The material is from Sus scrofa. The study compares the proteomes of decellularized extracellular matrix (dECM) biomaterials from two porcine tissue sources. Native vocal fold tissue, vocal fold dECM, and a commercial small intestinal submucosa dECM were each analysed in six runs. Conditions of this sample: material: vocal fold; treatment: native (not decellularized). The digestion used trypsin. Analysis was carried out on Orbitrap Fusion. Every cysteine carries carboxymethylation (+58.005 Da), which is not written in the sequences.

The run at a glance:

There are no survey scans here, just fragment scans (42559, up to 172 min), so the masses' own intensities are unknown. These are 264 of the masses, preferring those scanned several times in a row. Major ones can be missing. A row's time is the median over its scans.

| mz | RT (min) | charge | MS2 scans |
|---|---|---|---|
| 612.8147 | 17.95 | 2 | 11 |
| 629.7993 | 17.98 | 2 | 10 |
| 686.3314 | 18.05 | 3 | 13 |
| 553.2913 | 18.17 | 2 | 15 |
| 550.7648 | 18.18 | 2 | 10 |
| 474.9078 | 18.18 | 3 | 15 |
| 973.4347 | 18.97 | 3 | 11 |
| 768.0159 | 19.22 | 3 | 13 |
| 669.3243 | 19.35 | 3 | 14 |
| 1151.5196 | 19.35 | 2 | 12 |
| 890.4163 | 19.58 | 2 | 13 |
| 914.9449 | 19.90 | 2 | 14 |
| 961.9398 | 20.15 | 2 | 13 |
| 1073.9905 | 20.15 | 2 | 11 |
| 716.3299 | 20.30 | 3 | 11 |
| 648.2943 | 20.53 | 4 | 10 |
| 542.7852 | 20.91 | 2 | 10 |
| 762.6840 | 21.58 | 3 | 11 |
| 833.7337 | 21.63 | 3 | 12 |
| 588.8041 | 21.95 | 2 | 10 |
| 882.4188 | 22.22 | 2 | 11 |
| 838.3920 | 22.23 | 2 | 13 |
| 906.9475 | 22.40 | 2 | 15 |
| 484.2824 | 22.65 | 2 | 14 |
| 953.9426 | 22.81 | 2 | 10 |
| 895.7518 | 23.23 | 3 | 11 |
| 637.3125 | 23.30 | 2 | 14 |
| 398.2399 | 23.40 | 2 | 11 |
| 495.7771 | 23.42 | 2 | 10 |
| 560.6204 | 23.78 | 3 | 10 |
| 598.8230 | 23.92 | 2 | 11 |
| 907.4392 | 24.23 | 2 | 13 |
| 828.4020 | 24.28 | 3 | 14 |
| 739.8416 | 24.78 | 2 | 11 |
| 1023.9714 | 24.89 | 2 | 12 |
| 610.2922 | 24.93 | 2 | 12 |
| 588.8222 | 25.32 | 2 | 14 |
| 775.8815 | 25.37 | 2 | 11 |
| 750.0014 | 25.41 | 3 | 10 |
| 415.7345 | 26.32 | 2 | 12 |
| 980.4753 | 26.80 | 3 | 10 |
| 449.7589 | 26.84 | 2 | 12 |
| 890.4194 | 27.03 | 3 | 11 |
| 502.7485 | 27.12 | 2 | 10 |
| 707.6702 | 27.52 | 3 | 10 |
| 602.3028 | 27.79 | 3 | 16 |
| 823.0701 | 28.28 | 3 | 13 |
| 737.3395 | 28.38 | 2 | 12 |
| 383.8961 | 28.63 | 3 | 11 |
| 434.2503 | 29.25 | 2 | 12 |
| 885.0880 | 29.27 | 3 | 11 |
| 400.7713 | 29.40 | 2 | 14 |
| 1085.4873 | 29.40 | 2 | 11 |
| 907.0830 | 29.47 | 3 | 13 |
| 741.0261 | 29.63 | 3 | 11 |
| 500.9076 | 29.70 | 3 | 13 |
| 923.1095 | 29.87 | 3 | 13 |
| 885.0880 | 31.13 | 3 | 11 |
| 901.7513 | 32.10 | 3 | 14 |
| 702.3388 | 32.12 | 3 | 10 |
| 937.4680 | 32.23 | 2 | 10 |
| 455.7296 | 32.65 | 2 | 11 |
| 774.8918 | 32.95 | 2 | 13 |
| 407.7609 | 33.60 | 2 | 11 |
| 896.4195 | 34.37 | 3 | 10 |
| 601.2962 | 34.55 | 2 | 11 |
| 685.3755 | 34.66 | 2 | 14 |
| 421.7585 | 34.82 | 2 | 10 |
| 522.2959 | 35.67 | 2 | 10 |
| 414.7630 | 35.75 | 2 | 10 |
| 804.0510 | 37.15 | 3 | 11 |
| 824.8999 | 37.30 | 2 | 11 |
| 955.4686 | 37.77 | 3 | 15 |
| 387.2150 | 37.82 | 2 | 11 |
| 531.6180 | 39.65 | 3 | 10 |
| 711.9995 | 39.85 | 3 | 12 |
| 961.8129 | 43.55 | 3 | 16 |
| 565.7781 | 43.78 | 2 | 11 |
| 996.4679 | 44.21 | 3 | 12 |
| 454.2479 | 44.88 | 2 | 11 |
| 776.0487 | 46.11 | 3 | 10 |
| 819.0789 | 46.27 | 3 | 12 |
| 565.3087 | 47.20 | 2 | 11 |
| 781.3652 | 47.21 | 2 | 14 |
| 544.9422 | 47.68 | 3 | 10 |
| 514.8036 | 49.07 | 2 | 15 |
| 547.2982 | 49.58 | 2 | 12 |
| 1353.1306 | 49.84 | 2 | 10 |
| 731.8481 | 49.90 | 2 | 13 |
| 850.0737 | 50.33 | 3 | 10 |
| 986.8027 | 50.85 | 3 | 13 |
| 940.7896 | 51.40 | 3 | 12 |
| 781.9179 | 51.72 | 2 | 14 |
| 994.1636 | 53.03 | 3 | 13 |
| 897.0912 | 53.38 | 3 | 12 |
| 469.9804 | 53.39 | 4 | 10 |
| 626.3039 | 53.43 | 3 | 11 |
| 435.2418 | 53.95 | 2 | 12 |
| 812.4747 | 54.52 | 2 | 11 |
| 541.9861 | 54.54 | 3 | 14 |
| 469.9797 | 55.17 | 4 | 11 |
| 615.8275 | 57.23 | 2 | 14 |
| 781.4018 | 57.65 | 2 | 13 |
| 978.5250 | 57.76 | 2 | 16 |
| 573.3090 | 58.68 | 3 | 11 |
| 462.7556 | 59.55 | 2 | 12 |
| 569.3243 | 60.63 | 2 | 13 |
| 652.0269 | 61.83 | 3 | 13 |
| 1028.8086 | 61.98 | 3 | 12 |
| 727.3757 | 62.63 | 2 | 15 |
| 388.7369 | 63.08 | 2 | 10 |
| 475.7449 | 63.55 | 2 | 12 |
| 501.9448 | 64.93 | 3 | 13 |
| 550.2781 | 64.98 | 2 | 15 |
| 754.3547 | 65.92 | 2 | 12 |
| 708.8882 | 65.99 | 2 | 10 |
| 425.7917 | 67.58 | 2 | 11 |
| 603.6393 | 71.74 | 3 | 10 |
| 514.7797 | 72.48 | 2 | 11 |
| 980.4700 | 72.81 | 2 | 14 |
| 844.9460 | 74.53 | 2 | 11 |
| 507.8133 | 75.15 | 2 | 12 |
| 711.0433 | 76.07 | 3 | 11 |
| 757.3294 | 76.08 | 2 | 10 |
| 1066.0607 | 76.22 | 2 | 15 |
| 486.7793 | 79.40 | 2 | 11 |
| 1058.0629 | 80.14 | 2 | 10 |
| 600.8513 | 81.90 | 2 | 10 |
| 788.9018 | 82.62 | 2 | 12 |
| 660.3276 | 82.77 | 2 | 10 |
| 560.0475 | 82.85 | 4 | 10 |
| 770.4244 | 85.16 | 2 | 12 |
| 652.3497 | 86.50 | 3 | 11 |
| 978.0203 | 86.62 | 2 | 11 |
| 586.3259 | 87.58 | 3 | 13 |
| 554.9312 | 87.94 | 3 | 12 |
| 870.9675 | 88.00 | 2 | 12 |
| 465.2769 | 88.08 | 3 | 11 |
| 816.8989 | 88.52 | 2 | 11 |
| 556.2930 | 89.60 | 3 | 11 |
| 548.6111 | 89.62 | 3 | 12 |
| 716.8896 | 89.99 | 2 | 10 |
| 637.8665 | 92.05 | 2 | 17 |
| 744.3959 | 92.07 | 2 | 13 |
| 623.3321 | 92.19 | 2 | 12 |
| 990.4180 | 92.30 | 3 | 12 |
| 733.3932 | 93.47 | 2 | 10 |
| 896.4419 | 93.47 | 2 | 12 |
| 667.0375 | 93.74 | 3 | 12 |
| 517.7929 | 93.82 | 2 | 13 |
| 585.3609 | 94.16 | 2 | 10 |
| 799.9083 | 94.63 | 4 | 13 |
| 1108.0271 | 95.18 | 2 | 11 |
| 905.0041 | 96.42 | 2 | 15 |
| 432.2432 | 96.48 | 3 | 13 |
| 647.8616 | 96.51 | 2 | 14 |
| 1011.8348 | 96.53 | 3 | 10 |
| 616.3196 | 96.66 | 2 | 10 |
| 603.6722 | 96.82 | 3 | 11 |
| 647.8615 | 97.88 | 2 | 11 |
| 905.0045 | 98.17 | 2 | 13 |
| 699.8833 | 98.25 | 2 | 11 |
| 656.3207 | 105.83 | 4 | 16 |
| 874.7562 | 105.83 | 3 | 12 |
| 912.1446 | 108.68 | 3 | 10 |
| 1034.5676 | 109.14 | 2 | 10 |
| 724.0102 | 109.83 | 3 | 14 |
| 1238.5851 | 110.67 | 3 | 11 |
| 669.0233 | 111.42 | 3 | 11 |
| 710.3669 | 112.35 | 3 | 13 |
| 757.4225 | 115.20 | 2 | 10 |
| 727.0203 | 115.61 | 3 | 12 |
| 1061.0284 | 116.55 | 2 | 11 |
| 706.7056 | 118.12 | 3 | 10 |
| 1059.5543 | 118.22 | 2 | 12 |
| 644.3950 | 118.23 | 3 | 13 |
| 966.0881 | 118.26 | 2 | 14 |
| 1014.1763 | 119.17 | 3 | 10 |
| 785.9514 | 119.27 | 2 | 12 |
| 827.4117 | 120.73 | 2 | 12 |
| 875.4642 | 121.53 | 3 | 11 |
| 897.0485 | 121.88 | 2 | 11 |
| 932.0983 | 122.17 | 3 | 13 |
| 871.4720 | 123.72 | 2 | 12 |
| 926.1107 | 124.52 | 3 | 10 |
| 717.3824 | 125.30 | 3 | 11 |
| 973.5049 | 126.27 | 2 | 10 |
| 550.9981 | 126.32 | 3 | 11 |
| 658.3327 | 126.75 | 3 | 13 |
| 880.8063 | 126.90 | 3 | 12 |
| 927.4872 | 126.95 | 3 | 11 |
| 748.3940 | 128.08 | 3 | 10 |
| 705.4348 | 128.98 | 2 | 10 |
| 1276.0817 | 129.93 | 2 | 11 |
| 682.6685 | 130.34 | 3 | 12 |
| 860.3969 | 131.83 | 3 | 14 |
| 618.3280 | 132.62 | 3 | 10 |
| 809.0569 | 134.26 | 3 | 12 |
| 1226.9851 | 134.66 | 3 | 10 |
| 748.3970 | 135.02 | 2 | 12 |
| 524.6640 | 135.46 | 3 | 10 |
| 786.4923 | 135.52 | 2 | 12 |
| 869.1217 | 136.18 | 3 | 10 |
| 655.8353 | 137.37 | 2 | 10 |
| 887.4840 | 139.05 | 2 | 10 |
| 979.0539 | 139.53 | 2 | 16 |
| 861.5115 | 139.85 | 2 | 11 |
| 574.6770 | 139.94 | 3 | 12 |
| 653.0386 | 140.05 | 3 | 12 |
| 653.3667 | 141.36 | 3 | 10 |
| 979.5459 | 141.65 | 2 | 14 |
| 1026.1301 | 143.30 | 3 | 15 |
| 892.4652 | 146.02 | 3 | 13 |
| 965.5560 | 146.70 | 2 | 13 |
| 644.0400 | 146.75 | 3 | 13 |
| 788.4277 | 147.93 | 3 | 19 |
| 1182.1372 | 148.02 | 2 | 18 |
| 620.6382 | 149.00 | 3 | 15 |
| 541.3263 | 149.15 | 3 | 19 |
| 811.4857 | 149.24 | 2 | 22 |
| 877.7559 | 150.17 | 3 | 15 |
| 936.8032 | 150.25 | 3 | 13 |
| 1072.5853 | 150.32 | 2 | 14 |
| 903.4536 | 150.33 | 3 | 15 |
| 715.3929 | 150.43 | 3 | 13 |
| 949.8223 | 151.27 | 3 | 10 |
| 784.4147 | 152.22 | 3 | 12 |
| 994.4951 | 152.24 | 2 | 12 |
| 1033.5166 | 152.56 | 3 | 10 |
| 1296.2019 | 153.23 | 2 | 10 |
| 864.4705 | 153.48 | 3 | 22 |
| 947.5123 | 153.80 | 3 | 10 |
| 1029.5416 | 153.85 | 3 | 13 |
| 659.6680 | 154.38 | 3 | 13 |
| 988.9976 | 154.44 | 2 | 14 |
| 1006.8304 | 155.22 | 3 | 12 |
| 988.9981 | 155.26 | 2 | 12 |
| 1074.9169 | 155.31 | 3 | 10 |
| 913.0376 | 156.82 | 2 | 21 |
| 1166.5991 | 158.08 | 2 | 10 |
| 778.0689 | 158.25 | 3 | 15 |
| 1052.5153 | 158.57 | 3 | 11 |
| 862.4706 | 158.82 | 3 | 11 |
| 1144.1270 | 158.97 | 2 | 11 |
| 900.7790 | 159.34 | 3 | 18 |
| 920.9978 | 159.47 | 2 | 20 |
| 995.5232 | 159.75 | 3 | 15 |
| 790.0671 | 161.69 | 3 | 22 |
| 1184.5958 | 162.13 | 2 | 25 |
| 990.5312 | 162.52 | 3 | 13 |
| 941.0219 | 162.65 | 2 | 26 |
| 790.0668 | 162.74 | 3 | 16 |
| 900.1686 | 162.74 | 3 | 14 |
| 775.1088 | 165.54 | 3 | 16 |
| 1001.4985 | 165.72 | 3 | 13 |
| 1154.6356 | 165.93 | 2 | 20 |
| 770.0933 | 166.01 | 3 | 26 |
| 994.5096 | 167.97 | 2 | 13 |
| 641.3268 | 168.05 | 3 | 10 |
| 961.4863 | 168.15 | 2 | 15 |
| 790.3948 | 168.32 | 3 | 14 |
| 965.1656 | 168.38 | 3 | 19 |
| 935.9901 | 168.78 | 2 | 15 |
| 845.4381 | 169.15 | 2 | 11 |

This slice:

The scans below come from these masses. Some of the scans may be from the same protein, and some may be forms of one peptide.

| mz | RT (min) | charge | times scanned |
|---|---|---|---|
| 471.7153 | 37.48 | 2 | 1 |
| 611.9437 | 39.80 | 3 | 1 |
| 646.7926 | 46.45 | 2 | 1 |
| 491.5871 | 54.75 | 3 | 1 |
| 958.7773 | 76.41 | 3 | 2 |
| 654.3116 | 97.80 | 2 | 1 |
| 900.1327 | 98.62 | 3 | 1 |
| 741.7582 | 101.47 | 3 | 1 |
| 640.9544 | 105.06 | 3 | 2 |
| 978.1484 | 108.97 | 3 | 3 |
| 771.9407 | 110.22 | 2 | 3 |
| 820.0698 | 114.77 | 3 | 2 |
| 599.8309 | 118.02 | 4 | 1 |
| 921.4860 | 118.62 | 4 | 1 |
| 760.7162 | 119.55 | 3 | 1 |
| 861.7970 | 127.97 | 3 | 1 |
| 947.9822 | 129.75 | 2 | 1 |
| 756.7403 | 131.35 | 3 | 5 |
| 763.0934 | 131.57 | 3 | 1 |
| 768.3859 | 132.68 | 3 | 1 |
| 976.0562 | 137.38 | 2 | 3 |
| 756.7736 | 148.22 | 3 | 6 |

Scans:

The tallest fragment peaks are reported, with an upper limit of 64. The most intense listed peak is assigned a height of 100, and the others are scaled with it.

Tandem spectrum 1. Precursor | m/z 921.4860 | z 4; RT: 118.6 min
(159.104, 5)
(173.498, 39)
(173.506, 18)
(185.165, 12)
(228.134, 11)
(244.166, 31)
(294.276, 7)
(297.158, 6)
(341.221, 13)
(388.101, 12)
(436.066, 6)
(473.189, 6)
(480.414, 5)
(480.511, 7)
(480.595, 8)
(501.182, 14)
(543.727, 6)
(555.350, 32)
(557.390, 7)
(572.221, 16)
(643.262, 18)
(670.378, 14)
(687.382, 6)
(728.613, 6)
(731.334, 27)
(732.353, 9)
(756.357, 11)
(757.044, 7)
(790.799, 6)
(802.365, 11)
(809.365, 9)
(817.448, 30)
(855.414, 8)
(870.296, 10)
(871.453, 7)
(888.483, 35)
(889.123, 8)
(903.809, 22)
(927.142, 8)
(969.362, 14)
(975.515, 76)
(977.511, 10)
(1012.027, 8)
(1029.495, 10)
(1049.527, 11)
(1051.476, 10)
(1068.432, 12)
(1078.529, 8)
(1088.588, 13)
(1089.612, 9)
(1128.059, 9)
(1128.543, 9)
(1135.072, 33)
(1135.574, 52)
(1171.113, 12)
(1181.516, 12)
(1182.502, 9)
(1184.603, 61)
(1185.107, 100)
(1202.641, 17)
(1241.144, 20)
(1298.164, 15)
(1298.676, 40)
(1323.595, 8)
Putative peptide: LVQFQAPHLTGPHLGLESGN[Deamidated]GGGVINLSAFDPTLPK
Certainty: 70%
Other possibilities: something unlisted (30%)
Peak identities:
ion	m/z
a2	185.165
internal VQ	228.134
y2	244.166
internal QAP	297.158
b3	341.221
y5	555.350
y6	670.378
b6	687.382
b23 3+	757.044
y7	817.448
y8-NH3	871.453
y8	888.483
y9	975.515
b20 2+	1049.527
y10	1088.588
b23 2+	1135.072
b23 2+ isotope	1135.574
b24 2+	1184.603
b24 2+ isotope	1185.107
y11	1202.641
b25 2+	1241.144
b26 2+	1298.164
b26 2+ isotope	1298.676

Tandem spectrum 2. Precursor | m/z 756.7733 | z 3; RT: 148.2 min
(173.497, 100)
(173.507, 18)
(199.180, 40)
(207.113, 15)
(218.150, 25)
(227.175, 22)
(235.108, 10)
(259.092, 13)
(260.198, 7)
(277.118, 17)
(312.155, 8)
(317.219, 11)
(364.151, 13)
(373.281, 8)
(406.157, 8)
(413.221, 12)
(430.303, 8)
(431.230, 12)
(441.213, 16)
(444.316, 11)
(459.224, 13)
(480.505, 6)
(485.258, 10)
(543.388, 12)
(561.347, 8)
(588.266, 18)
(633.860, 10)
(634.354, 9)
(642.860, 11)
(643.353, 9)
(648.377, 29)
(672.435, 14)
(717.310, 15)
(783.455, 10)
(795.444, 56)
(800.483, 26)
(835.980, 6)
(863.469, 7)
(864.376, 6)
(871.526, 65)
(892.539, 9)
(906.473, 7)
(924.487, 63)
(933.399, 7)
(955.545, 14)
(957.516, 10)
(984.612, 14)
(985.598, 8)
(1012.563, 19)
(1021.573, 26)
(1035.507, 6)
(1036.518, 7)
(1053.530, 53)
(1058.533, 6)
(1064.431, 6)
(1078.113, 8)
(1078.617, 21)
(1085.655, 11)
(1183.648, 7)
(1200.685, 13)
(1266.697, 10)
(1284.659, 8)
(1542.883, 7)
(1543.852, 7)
Putative peptide: ILEELKTQLDTLAQEVALLK
Certainty: 99%
Peak identities:
ion	m/z
a2	199.180
b2	227.175
internal EE	259.092
y2	260.198
y3	373.281
y4	444.316
b4	485.258
y5	543.388
b11-H2O 2+	633.860
b11-NH3 2+	634.354
b11 2+	642.860
y12-H2O 2+	648.377
y6	672.435
y7-NH3	783.455
y7	800.483
y15 2+	835.980
b15 2+	863.469
y8	871.526
y16 2+	892.539
b8	955.545
y9	984.612
y18-H2O 2+	1012.563
y18 2+	1021.573
y19 2+	1078.113
y10	1085.655
b10	1183.648
y11	1200.685
b11-H2O	1266.697
y14	1542.883

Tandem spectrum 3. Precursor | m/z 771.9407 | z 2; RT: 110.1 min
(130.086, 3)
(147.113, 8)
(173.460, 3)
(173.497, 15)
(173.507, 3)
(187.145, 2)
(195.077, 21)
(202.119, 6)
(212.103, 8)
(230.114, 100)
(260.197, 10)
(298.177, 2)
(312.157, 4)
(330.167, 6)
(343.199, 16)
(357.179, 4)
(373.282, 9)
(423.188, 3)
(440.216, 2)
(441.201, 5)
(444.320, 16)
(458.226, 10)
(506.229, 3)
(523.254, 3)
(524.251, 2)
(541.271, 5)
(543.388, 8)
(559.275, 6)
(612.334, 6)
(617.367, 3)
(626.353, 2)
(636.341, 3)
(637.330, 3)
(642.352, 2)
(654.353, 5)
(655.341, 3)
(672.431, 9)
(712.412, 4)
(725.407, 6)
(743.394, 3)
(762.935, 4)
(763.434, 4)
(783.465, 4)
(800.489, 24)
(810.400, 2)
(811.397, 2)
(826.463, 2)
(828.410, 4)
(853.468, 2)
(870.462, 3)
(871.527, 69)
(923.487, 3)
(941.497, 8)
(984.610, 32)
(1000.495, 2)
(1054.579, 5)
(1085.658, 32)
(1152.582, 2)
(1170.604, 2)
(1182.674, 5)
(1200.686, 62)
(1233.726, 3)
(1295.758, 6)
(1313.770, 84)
Compared with scan 2, the neutral mass is about 725.43 Da lighter. Shared peaks include that scan's y4, y5, y6, y7, y8, y9, y10 and y11. Shifted by that mass: that scan's b8 to 230.114 (b2 here), b10 to 458.226 (b4 here).
Putative peptide: TQLDTLAQEVALLK
Certainty: 99%
Peak identities:
ion	m/z
y1-NH3	130.086
y1	147.113
a2	202.119
b2-H2O	212.103
b2	230.114
y2	260.197
internal LDT-H2O	312.157
internal LDT	330.167
b3	343.199
internal QLD	357.179
y3	373.282
b4-H2O	440.216
b4-NH3	441.201
y4	444.320
b4	458.226
y5	543.388
b5	559.275
b6-H2O	654.353
y6	672.431
y13-H2O 2+	712.412
b7	743.394
prec-H2O 2+	762.935
prec-NH3 2+	763.434
y7-NH3	783.465
y7	800.489
y8	871.527
y9	984.610
b9	1000.495
y10	1085.658
b11-H2O	1152.582
b11	1170.604
y11-H2O	1182.674
y11	1200.686
y12-H2O	1295.758
y12	1313.770

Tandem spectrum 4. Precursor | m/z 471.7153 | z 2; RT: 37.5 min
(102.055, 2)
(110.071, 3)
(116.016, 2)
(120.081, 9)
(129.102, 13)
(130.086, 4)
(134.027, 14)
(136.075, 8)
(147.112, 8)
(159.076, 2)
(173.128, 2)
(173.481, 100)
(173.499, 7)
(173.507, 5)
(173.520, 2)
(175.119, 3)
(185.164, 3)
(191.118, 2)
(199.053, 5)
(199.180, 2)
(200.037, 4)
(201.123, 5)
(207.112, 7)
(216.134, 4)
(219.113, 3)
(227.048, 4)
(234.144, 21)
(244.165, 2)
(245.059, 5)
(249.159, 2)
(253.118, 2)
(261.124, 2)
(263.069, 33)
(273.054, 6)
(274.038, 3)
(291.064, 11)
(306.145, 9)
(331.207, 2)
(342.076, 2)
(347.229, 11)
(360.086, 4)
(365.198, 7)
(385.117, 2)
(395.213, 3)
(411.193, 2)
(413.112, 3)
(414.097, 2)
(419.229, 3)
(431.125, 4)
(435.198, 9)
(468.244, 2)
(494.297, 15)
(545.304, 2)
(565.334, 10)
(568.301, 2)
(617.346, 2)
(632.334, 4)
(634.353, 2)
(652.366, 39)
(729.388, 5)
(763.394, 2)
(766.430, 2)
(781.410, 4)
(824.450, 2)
Putative peptide: CESAFLSK
Certainty: 99%
Peak identities:
ion	m/z
imm E	102.055
imm F	120.081
y1-H2O	129.102
y1-NH3	130.086
a1	134.027
y1	147.112
internal SA	159.076
internal LS-CO	173.128
internal AF-CO	191.118
internal LS	201.123
y2-H2O	216.134
internal AF	219.113
y2	234.144
a2	263.069
b2-H2O	273.054
b2	291.064
internal SAF	306.145
y3	347.229
b3-H2O	360.086
internal SAFL	419.229
b4-H2O	431.125
y4	494.297
y5	565.334
y6-H2O	634.353
y6	652.366
y7-H2O	763.394
y7	781.410

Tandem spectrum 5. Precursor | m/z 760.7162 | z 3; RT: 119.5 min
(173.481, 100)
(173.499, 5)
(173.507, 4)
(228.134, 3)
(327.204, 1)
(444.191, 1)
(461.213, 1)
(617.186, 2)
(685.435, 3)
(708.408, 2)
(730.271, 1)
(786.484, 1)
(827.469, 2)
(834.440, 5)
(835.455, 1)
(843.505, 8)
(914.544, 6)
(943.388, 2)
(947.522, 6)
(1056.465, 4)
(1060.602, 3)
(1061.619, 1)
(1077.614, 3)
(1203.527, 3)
Putative peptide: VQVPNCDEIFYAGTGNLLLR
Certainty: 90%
Peak identities:
ion	m/z
b2	228.134
b3	327.204
internal PNCDE	617.186
y6	685.435
internal PNCDEI	730.271
y7	786.484
y8	843.505
y9	914.544
b8	943.388
b9	1056.465
y10	1077.614
b10	1203.527

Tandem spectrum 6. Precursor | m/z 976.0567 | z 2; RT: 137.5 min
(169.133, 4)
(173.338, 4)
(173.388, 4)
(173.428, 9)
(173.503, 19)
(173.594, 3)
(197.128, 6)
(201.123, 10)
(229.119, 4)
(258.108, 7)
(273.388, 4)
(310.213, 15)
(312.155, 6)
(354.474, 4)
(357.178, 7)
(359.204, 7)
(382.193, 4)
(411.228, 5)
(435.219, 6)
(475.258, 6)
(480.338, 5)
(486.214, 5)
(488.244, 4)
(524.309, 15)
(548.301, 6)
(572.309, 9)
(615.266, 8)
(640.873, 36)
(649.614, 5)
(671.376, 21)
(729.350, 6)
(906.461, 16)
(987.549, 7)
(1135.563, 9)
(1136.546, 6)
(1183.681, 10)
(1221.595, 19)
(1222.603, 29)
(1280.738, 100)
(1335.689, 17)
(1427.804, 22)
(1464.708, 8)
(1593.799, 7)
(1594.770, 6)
Putative peptide: VDPVLFPPVPLFTAVPSR
Certainty: 90%
Peak identities:
ion	m/z
internal PV-CO	169.133
internal PV	197.128
internal PVL	310.213
b3	312.155
y3	359.204
b4	411.228
b5	524.309
y12 2+	640.873
b6	671.376
y11	1183.681
y12	1280.738
y13	1427.804

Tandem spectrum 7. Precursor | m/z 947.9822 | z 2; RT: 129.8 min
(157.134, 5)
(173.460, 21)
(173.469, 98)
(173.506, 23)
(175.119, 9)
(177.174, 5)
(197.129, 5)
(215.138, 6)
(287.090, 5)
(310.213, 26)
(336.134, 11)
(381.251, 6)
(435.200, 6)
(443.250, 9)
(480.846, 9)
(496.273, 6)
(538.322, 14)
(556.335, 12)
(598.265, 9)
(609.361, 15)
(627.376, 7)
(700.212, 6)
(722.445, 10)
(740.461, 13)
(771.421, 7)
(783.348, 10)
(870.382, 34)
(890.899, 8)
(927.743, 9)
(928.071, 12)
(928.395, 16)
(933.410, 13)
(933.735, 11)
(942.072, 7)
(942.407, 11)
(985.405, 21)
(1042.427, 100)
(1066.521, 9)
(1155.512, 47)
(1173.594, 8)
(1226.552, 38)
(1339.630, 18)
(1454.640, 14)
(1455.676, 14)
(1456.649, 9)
Putative peptide: LTILDLALGDSGQYVCR
Certainty: 99%
Peak identities:
ion	m/z
y1	175.119
b2-H2O	197.129
b2	215.138
b3-H2O	310.213
y2	336.134
y3	435.200
internal TILD	443.250
b5-H2O	538.322
b5	556.335
y4	598.265
b7-H2O	722.445
b7	740.461
y6	783.348
y7	870.382
y8	985.405
y9	1042.427
y10	1155.512
y11	1226.552
y12	1339.630
y13	1454.640

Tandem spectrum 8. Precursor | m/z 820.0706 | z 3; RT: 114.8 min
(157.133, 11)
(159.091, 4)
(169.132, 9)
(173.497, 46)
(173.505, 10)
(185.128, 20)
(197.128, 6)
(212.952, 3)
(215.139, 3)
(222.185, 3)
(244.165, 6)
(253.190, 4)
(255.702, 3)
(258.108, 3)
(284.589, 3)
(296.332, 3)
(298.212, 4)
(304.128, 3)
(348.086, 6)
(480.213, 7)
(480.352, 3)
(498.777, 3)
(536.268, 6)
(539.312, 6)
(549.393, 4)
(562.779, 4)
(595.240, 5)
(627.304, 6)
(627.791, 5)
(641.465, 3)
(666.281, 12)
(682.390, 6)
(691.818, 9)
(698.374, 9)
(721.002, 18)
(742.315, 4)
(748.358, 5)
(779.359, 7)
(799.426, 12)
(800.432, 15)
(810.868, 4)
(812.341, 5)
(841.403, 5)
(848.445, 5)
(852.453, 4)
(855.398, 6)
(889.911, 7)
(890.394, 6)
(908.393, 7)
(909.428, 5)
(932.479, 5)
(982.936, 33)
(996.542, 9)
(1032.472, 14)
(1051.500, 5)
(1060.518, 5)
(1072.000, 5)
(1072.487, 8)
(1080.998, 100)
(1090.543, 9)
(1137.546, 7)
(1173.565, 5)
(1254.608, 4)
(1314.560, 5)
Putative peptide: LALPVWRPPDFEEELADCTAK
Certainty: 99%
Peak identities:
ion	m/z
a2	157.133
imm W	159.091
internal PV-CO	169.132
b2	185.128
internal PV	197.128
b3	298.212
internal ADC	348.086
y4	480.213
internal PVWR	539.312
y5	595.240
y6	666.281
y18 3+	721.002
y7	779.359
y15 2+	889.911
y8-H2O	890.394
y8	908.393
b16 2+	932.479
y16 2+	982.936
y17 2+	1032.472
y18-H2O 2+	1072.000
y18-NH3 2+	1072.487
y18 2+	1080.998
y19 2+	1137.546

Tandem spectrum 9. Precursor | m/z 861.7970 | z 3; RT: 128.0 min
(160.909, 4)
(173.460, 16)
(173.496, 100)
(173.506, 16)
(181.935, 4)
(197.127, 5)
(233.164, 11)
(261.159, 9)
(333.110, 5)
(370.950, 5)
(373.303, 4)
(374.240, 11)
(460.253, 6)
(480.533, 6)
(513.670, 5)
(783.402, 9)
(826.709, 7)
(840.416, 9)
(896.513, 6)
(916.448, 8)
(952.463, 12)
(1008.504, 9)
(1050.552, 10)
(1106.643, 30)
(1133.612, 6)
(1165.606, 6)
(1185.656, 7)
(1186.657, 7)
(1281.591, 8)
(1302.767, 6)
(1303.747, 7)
Putative peptide: GAILNISSASGM[Oxidation]YPVPLLTIYSATK
Certainty: 60%
Other possibilities: something unlisted (40%)
Peak identities:
ion	m/z
y8	896.513
y10	1106.643
b13	1281.591
y12	1302.767

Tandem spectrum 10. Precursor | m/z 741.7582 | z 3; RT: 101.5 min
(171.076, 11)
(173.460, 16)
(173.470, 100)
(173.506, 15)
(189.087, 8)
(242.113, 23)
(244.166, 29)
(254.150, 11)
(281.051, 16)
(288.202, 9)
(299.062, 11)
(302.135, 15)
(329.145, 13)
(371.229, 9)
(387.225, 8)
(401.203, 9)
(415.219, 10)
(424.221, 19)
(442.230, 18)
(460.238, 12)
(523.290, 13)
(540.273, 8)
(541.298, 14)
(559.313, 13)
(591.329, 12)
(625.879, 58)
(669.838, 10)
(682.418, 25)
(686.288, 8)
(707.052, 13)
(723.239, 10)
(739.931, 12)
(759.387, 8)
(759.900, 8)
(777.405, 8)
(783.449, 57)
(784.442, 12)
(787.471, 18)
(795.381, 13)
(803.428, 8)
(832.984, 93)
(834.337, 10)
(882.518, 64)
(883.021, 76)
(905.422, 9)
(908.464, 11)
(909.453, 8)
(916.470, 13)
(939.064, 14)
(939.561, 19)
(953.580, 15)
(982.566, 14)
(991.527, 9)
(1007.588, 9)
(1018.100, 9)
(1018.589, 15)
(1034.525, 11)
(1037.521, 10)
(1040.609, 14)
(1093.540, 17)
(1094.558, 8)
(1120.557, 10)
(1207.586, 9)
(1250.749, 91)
Putative peptide: STASLVVSDIPTVLTRPLEPK
Certainty: 99%
Peak identities:
ion	m/z
b2-H2O	171.076
b2	189.087
b3-H2O	242.113
y2	244.166
internal VSD	302.135
b4-H2O	329.145
internal ASLV	371.229
internal VVSD	401.203
internal VSDI	415.219
b5-H2O	442.230
b5	460.238
b6-H2O	541.298
b6	559.313
y11 2+	625.879
y12 2+	682.418
y13 2+	739.931
y14 2+	783.449
y15 2+	832.984
y16 2+	882.518
y16 2+ isotope	883.021
y17 2+	939.064
y17 2+ isotope	939.561
y8	953.580
y18 2+	982.566
y19 2+	1018.100
y11	1250.749

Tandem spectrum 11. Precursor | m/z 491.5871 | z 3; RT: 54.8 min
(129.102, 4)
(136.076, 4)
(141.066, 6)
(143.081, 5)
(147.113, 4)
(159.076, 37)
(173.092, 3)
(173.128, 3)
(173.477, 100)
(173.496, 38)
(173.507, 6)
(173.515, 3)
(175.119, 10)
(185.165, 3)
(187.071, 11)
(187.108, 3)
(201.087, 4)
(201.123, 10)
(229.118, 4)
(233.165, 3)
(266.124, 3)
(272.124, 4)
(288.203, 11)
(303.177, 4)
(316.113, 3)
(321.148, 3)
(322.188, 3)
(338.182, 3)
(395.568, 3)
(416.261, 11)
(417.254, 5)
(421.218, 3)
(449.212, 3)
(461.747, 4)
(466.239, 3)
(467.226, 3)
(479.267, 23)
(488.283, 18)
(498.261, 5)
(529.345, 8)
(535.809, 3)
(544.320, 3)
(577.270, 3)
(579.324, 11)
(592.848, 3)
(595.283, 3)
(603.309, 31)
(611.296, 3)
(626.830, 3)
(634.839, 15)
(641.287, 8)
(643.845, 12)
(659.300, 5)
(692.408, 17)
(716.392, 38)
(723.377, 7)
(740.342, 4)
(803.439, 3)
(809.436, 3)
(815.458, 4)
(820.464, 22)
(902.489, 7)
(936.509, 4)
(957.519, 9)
Putative peptide: DAESIHQYLLQR
Certainty: 99%
Peak identities:
ion	m/z
imm Y	136.076
a2	159.076
y1	175.119
b2	187.071
y2	303.177
b3	316.113
internal SIH	338.182
y3	416.261
internal SIHQ	466.239
internal ESIH	467.226
y7 2+	479.267
y4	529.345
y8 2+	535.809
y9 2+	579.324
y10-H2O 2+	634.839
y10 2+	643.845
y5	692.408
y6-NH3	803.439
y6	820.464
y7	957.519

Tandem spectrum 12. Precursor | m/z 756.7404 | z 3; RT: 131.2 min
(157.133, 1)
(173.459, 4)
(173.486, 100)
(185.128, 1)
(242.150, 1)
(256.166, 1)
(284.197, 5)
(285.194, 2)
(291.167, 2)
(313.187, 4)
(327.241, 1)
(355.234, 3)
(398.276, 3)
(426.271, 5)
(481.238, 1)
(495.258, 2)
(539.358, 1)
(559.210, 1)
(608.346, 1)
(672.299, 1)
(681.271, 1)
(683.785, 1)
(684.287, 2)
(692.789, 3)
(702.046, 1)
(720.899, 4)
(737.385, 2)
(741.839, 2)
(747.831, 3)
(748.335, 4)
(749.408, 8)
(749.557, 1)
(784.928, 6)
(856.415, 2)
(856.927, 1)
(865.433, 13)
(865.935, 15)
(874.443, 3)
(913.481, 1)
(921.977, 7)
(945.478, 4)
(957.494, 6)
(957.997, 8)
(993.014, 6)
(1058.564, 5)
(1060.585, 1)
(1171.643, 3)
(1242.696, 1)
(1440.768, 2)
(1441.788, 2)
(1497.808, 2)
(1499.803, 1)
Putative peptide: GLIAAICAGPTALLAHEIGFGSK
Certainty: 99%
Peak identities:
ion	m/z
internal IAA	256.166
b3	284.197
y3	291.167
a4	327.241
b4	355.234
a5	398.276
b5	426.271
y5	495.258
b6	539.358
y6	608.346
y14 2+	720.899
y7	737.385
y15 2+	749.408
y16 2+	784.928
y17-NH3 2+	856.927
y17 2+	865.433
y17 2+ isotope	865.935
y8	874.443
y18 2+	921.977
y9	945.478
y19 2+	957.494
y19 2+ isotope	957.997
y20 2+	993.014
y10	1058.564
y11	1171.643
y12	1242.696
y15	1497.808

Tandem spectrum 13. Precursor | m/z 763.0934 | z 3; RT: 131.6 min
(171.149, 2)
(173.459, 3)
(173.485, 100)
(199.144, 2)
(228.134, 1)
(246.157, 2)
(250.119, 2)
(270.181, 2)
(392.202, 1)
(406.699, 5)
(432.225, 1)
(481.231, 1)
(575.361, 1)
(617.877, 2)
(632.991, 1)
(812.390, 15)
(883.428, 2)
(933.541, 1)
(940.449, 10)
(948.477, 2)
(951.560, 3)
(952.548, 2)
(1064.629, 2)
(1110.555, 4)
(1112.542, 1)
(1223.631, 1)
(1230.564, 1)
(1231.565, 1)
Putative peptide: VVALSEPALALLGLGAPPADADAR
Certainty: 90%
Peak identities:
ion	m/z
a2	171.149
b2	199.144
internal GLG	228.134
y2	246.157
b3	270.181
y8 2+	406.699
y4	432.225
y8	812.390
y9	883.428
b10-H2O	933.541
y10	940.449
b10	951.560
b11	1064.629
y12	1110.555
y13	1223.631

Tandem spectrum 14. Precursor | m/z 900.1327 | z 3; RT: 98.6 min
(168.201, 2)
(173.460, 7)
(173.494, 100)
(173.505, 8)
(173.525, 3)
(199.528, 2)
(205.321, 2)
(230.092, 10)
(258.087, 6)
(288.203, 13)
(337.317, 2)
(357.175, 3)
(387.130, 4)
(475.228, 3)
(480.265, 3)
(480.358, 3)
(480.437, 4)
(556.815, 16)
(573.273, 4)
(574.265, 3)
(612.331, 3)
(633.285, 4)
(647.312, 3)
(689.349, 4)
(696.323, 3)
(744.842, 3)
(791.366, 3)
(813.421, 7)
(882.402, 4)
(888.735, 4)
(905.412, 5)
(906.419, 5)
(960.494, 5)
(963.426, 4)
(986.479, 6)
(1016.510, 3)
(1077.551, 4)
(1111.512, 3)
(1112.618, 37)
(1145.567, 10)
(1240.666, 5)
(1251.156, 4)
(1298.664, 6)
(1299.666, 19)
Putative peptide: TPLYANELNEIEAQPGGYHVLTLR
Certainty: 60%
Other possibilities: something unlisted (40%)
Peak identities:
ion	m/z
y2	288.203
internal NEL	357.175
y10 2+	556.815
y11-NH3 2+	612.331
b9	1016.510
y10	1112.618
b10	1145.567
y11	1240.666

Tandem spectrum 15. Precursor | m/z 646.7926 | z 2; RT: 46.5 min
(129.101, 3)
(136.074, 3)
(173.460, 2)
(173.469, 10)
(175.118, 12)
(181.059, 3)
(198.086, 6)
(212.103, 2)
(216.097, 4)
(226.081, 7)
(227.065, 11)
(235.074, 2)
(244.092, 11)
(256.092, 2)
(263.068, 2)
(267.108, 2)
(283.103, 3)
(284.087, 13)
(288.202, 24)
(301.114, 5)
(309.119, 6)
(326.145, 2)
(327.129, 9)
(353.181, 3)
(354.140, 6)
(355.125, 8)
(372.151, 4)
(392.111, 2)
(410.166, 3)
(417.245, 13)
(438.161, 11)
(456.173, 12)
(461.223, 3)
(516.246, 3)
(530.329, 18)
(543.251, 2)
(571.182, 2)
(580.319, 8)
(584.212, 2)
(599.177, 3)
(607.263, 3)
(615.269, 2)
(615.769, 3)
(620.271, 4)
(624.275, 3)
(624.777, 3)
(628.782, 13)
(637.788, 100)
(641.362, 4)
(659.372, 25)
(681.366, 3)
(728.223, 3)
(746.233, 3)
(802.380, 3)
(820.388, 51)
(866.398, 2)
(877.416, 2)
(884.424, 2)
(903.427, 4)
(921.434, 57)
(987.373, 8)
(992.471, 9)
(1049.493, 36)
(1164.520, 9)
Putative peptide: QDGATCELEIR
Certainty: 99%
Peak identities:
ion	m/z
y1	175.118
a2	216.097
b2-H2O	226.081
b2-NH3	227.065
internal TC-CO	235.074
b2	244.092
internal TC	263.068
b3-H2O	283.103
b3-NH3	284.087
y2	288.202
b3	301.114
b4-H2O	354.140
b4-NH3	355.125
b4	372.151
internal TCE	392.111
y3	417.245
b5-NH3	456.173
y7 2+	461.223
y9-H2O 2+	516.246
y4	530.329
prec-H2O 2+	637.788
y5-H2O	641.362
y5	659.372
b7-NH3	746.233
y6-H2O	802.380
y6	820.388
y7-H2O	903.427
y7	921.434
b9-H2O	987.373
y8	992.471
y9	1049.493
y10	1164.520

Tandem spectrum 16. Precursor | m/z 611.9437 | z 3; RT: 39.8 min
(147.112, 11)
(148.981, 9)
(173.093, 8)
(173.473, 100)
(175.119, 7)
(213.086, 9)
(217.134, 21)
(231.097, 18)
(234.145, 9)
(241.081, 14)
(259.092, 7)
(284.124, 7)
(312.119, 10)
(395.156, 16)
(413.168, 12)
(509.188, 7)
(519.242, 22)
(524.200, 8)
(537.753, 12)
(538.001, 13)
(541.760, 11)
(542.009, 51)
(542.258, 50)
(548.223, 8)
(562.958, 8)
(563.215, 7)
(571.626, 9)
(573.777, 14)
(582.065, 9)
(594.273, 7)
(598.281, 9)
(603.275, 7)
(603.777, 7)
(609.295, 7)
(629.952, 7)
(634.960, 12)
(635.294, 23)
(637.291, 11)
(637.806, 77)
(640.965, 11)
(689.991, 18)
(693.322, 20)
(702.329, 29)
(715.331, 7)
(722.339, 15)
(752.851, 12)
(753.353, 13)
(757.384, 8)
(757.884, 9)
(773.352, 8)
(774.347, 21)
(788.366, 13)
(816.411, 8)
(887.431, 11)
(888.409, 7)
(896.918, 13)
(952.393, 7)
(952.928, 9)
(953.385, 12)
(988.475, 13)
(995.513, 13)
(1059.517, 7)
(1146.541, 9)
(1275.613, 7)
Putative peptide: EEATEGASATLHCELSK
Certainty: 99%
Peak identities:
ion	m/z
y1	147.112
a2	231.097
y2	234.145
b2-H2O	241.081
b2	259.092
b3-H2O	312.119
b4-H2O	413.168
y10 2+	573.777
y11 2+	609.295
y5	637.291
y12 2+	637.806
y13-H2O 2+	693.322
y13 2+	702.329
y14 2+	752.851
y14 2+ isotope	753.353
y6	774.347
y15 2+	788.366
y7	887.431
y8	988.475
y9	1059.517
y10	1146.541

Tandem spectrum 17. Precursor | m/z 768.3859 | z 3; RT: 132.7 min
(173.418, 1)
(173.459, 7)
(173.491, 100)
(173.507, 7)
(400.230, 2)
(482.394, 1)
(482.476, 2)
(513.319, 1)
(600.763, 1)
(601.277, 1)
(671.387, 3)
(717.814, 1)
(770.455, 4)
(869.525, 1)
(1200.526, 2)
Putative peptide: NGQNCALLEQAYAVVSALPQR
Certainty: 90%
Peak identities:
ion	m/z
y3	400.230
y4	513.319
y6	671.387
y7	770.455
y8	869.525
b11	1200.526

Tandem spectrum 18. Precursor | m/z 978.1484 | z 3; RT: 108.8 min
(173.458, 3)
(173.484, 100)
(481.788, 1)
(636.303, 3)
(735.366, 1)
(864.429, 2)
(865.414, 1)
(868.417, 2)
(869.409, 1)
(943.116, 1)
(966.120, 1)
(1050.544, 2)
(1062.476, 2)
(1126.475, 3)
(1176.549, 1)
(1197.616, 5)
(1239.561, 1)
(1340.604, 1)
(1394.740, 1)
Putative peptide: KLDSLTTSFGFPVGAATLM[Oxidation]DEVGM[Oxidation]DVAK
Certainty: 90%
Peak identities:
ion	m/z
y6	636.303
y7	735.366
y17 2+	868.417
b10	1050.544
y10-CH4SO	1062.476
y10	1126.475
b11	1197.616
y11	1239.561
y12	1340.604

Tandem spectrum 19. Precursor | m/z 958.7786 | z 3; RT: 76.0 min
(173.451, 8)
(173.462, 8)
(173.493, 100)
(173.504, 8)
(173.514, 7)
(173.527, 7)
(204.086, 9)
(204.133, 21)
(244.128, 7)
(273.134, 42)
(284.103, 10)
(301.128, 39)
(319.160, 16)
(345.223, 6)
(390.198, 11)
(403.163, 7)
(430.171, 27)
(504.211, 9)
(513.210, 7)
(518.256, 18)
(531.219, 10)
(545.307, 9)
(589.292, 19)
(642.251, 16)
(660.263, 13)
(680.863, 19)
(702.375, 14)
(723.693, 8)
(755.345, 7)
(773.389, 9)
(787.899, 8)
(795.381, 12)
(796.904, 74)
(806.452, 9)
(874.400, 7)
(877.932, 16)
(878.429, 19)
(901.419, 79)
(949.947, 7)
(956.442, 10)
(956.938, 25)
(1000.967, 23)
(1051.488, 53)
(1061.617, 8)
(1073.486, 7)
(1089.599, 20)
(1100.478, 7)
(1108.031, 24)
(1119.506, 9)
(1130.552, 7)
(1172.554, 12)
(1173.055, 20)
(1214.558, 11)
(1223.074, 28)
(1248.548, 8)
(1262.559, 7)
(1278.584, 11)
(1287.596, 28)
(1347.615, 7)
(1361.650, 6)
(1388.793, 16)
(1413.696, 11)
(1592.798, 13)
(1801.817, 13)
Putative peptide: NWETEITAQPDGGKVENCAALAGAAN[Deamidated]GK
Certainty: 99%
Peak identities:
ion	m/z
y2	204.133
a2	273.134
b2-NH3	284.103
b2	301.128
y3	319.160
y4	390.198
b3	430.171
b4-H2O	513.210
y6	518.256
b4	531.219
y7	589.292
b5-H2O	642.251
b5	660.263
y8	702.375
y17 2+	795.381
y19 2+	901.419
y20-H2O 2+	956.442
y20-NH3 2+	956.938
y21 2+	1000.967
y22 2+	1051.488
b9	1073.486
y23 2+	1108.031
y12	1119.506
y24 2+	1172.554
y24 2+ isotope	1173.055
y25-NH3 2+	1214.558
y25 2+	1223.074
y13	1248.548
b25 2+	1278.584
y26 2+	1287.596
y14	1347.615
y19	1801.817

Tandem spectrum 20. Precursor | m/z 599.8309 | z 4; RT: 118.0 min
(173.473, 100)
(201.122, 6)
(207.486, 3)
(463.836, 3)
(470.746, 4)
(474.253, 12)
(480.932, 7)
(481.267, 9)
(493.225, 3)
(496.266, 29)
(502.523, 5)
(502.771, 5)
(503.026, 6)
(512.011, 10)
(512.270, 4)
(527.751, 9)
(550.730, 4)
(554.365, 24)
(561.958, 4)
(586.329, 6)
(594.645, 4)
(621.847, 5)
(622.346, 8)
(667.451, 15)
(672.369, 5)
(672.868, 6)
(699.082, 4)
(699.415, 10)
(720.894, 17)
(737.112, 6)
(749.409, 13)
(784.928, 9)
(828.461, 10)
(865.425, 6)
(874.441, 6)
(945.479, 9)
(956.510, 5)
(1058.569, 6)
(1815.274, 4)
Against scan 12, the neutral mass is about 128.10 Da heavier. Shared peaks include that scan's y8, y9, y10, y14 2+, y15 2+, y16 2+ and y17 2+. Moved by the same mass: that scan's b5 to 554.365 (b6 here), b6 to 667.451 (b7 here).
Putative peptide: KGLIAAICAGPTALLAHEIGFGSK
Certainty: 90%
Peak identities:
ion	m/z
y14 3+	480.932
y14 3+ isotope	481.267
b6	554.365
y11 2+	586.329
y12 2+	621.847
y12 2+ isotope	622.346
b7	667.451
y13 2+	672.369
y13 2+ isotope	672.868
y14 2+	720.894
y15 2+	749.409
y16 2+	784.928
b8	828.461
y17 2+	865.425
y8	874.441
y9	945.479
b10	956.510
y10	1058.569

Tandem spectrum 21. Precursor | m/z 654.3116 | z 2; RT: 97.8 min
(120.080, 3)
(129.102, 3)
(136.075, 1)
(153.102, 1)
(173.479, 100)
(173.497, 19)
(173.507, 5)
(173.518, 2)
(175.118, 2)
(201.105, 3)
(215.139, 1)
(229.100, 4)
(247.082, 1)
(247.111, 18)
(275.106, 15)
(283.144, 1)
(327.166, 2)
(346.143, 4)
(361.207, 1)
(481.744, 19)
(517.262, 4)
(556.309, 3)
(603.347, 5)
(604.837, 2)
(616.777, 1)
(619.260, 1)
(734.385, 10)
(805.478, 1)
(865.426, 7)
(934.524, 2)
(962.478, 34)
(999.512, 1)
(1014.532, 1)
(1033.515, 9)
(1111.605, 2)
Putative peptide: CLAPMMSEVLR
Certainty: 99%
Peak identities:
ion	m/z
y1	175.118
internal PM-CO	201.105
internal PM	229.100
a2	247.111
b2	275.106
b3	346.143
y8 2+	481.744
y9 2+	517.262
y5	603.347
y6	734.385
y7	865.426
y8	962.478
y9	1033.515

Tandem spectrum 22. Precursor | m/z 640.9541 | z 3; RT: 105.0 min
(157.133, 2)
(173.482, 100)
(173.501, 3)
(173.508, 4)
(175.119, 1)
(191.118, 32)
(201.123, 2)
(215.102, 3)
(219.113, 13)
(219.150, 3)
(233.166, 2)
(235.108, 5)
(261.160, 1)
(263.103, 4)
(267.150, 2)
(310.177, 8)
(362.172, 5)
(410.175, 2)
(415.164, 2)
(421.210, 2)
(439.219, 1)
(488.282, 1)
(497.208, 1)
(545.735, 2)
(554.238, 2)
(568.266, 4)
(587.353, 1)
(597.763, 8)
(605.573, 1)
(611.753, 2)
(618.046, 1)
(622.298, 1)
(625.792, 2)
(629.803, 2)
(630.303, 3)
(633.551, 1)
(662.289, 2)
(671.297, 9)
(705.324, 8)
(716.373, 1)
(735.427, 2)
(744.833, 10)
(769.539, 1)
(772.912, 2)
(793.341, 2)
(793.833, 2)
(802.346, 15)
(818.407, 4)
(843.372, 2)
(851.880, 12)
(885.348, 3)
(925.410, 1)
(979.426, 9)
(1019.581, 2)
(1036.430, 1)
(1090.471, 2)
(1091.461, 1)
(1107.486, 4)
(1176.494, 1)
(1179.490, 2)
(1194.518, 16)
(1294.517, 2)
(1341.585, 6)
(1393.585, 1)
Putative peptide: AFVDFFSQCLHEEYK
Certainty: 99%
Peak identities:
ion	m/z
a2	191.118
internal VD	215.102
b2	219.113
internal FS	235.108
internal DF	263.103
y2	310.177
internal FVD	362.172
internal DFF	410.175
y3-H2O	421.210
y3	439.219
internal DFFS	497.208
y8-NH3 2+	545.735
y4	568.266
y9 2+	597.763
y10-H2O 2+	662.289
y10 2+	671.297
y5	705.324
y11 2+	744.833
y12-H2O 2+	793.341
y12-NH3 2+	793.833
y12 2+	802.346
y6	818.407
y13-NH3 2+	843.372
y13 2+	851.880
y14 2+	925.410
y7	979.426
y8	1107.486
y9	1194.518
y10	1341.585

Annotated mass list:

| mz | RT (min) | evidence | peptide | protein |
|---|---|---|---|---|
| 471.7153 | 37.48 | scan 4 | CESAFLSK | RPL24 |
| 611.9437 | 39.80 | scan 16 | EEATEGASATLHCELSK | OBSCN |
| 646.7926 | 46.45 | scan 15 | QDGATCELEIR | OBSCN |
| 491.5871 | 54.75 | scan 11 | DAESIHQYLLQR | NPEPPS |
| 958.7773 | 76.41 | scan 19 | NWETEITAQPDGGKVENCAALAGAAN[Deamidated]GK | CLEC3B |
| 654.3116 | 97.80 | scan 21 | CLAPMMSEVLR | HADHA |
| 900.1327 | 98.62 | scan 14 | TPLYANELNEIEAQPGGYHVLTLR (uncertain) | OBSCN, if the peptide is right |
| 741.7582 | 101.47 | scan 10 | STASLVVSDIPTVLTRPLEPK | OBSCN |
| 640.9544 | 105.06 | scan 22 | AFVDFFSQCLHEEYK | HSD17B12 |
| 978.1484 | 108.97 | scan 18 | KLDSLTTSFGFPVGAATLM[Oxidation]DEVGM[Oxidation]DVAK | HADHA |
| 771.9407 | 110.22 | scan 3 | TQLDTLAQEVALLK | CLEC3B |
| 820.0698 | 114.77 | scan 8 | LALPVWRPPDFEEELADCTAK | OBSCN |
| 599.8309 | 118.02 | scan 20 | KGLIAAICAGPTALLAHEIGFGSK | PARK7 |
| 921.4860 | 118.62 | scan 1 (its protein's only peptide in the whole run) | LVQFQAPHLTGPHLGLESGN[Deamidated]GGGVINLSAFDPTLPK (uncertain) | FAHD2A, if the peptide is right (rests on one peptide) |
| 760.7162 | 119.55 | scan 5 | VQVPNCDEIFYAGTGNLLLR | Coatomer subunit alpha (A0A8D1HYW8) |
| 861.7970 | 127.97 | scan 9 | GAILNISSASGM[Oxidation]YPVPLLTIYSATK (uncertain) | HSD17B12, if the peptide is right |
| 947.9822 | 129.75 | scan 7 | LTILDLALGDSGQYVCR | OBSCN |
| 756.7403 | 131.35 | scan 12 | GLIAAICAGPTALLAHEIGFGSK | PARK7 |
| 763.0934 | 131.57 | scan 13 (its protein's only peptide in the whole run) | VVALSEPALALLGLGAPPADADAR | Selenoprotein O (A0A8D1RIZ6) (rests on one peptide) |
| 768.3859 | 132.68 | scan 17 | NGQNCALLEQAYAVVSALPQR | OBSCN |
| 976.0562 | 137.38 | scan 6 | VDPVLFPPVPLFTAVPSR | MOGS |
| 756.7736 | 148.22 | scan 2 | ILEELKTQLDTLAQEVALLK | CLEC3B |

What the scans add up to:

- Scans 2, 3 and 19: 3 peptides of C-type lectin domain family 3 member B (CLEC3B, A0A4X1TEJ3). These scans cover residues 43-62 and 156-183 of its 202 residues.
- Scans 7, 8, 10, 15, 16 and 17: 6 peptides of non-specific serine/threonine protein kinase (OBSCN, A0A5G2QZ79). These scans cover residues 66-82, 2744-2764, 3906-3922, 3945-3955, 6435-6455 and 6580-6600 of its 7182 residues. Scan 14 may belong here too.
- Scans 12 and 20: 2 peptides of Parkinson disease protein 7 homolog (PARK7, Q0R678). These scans cover residues 99-122 of its 189 residues.
- Scans 18 and 21: 2 peptides of Trifunctional enzyme subunit alpha, mitochondrial (HADHA, Q29554). These scans cover residues 550-560 and 570-597 of its 763 residues.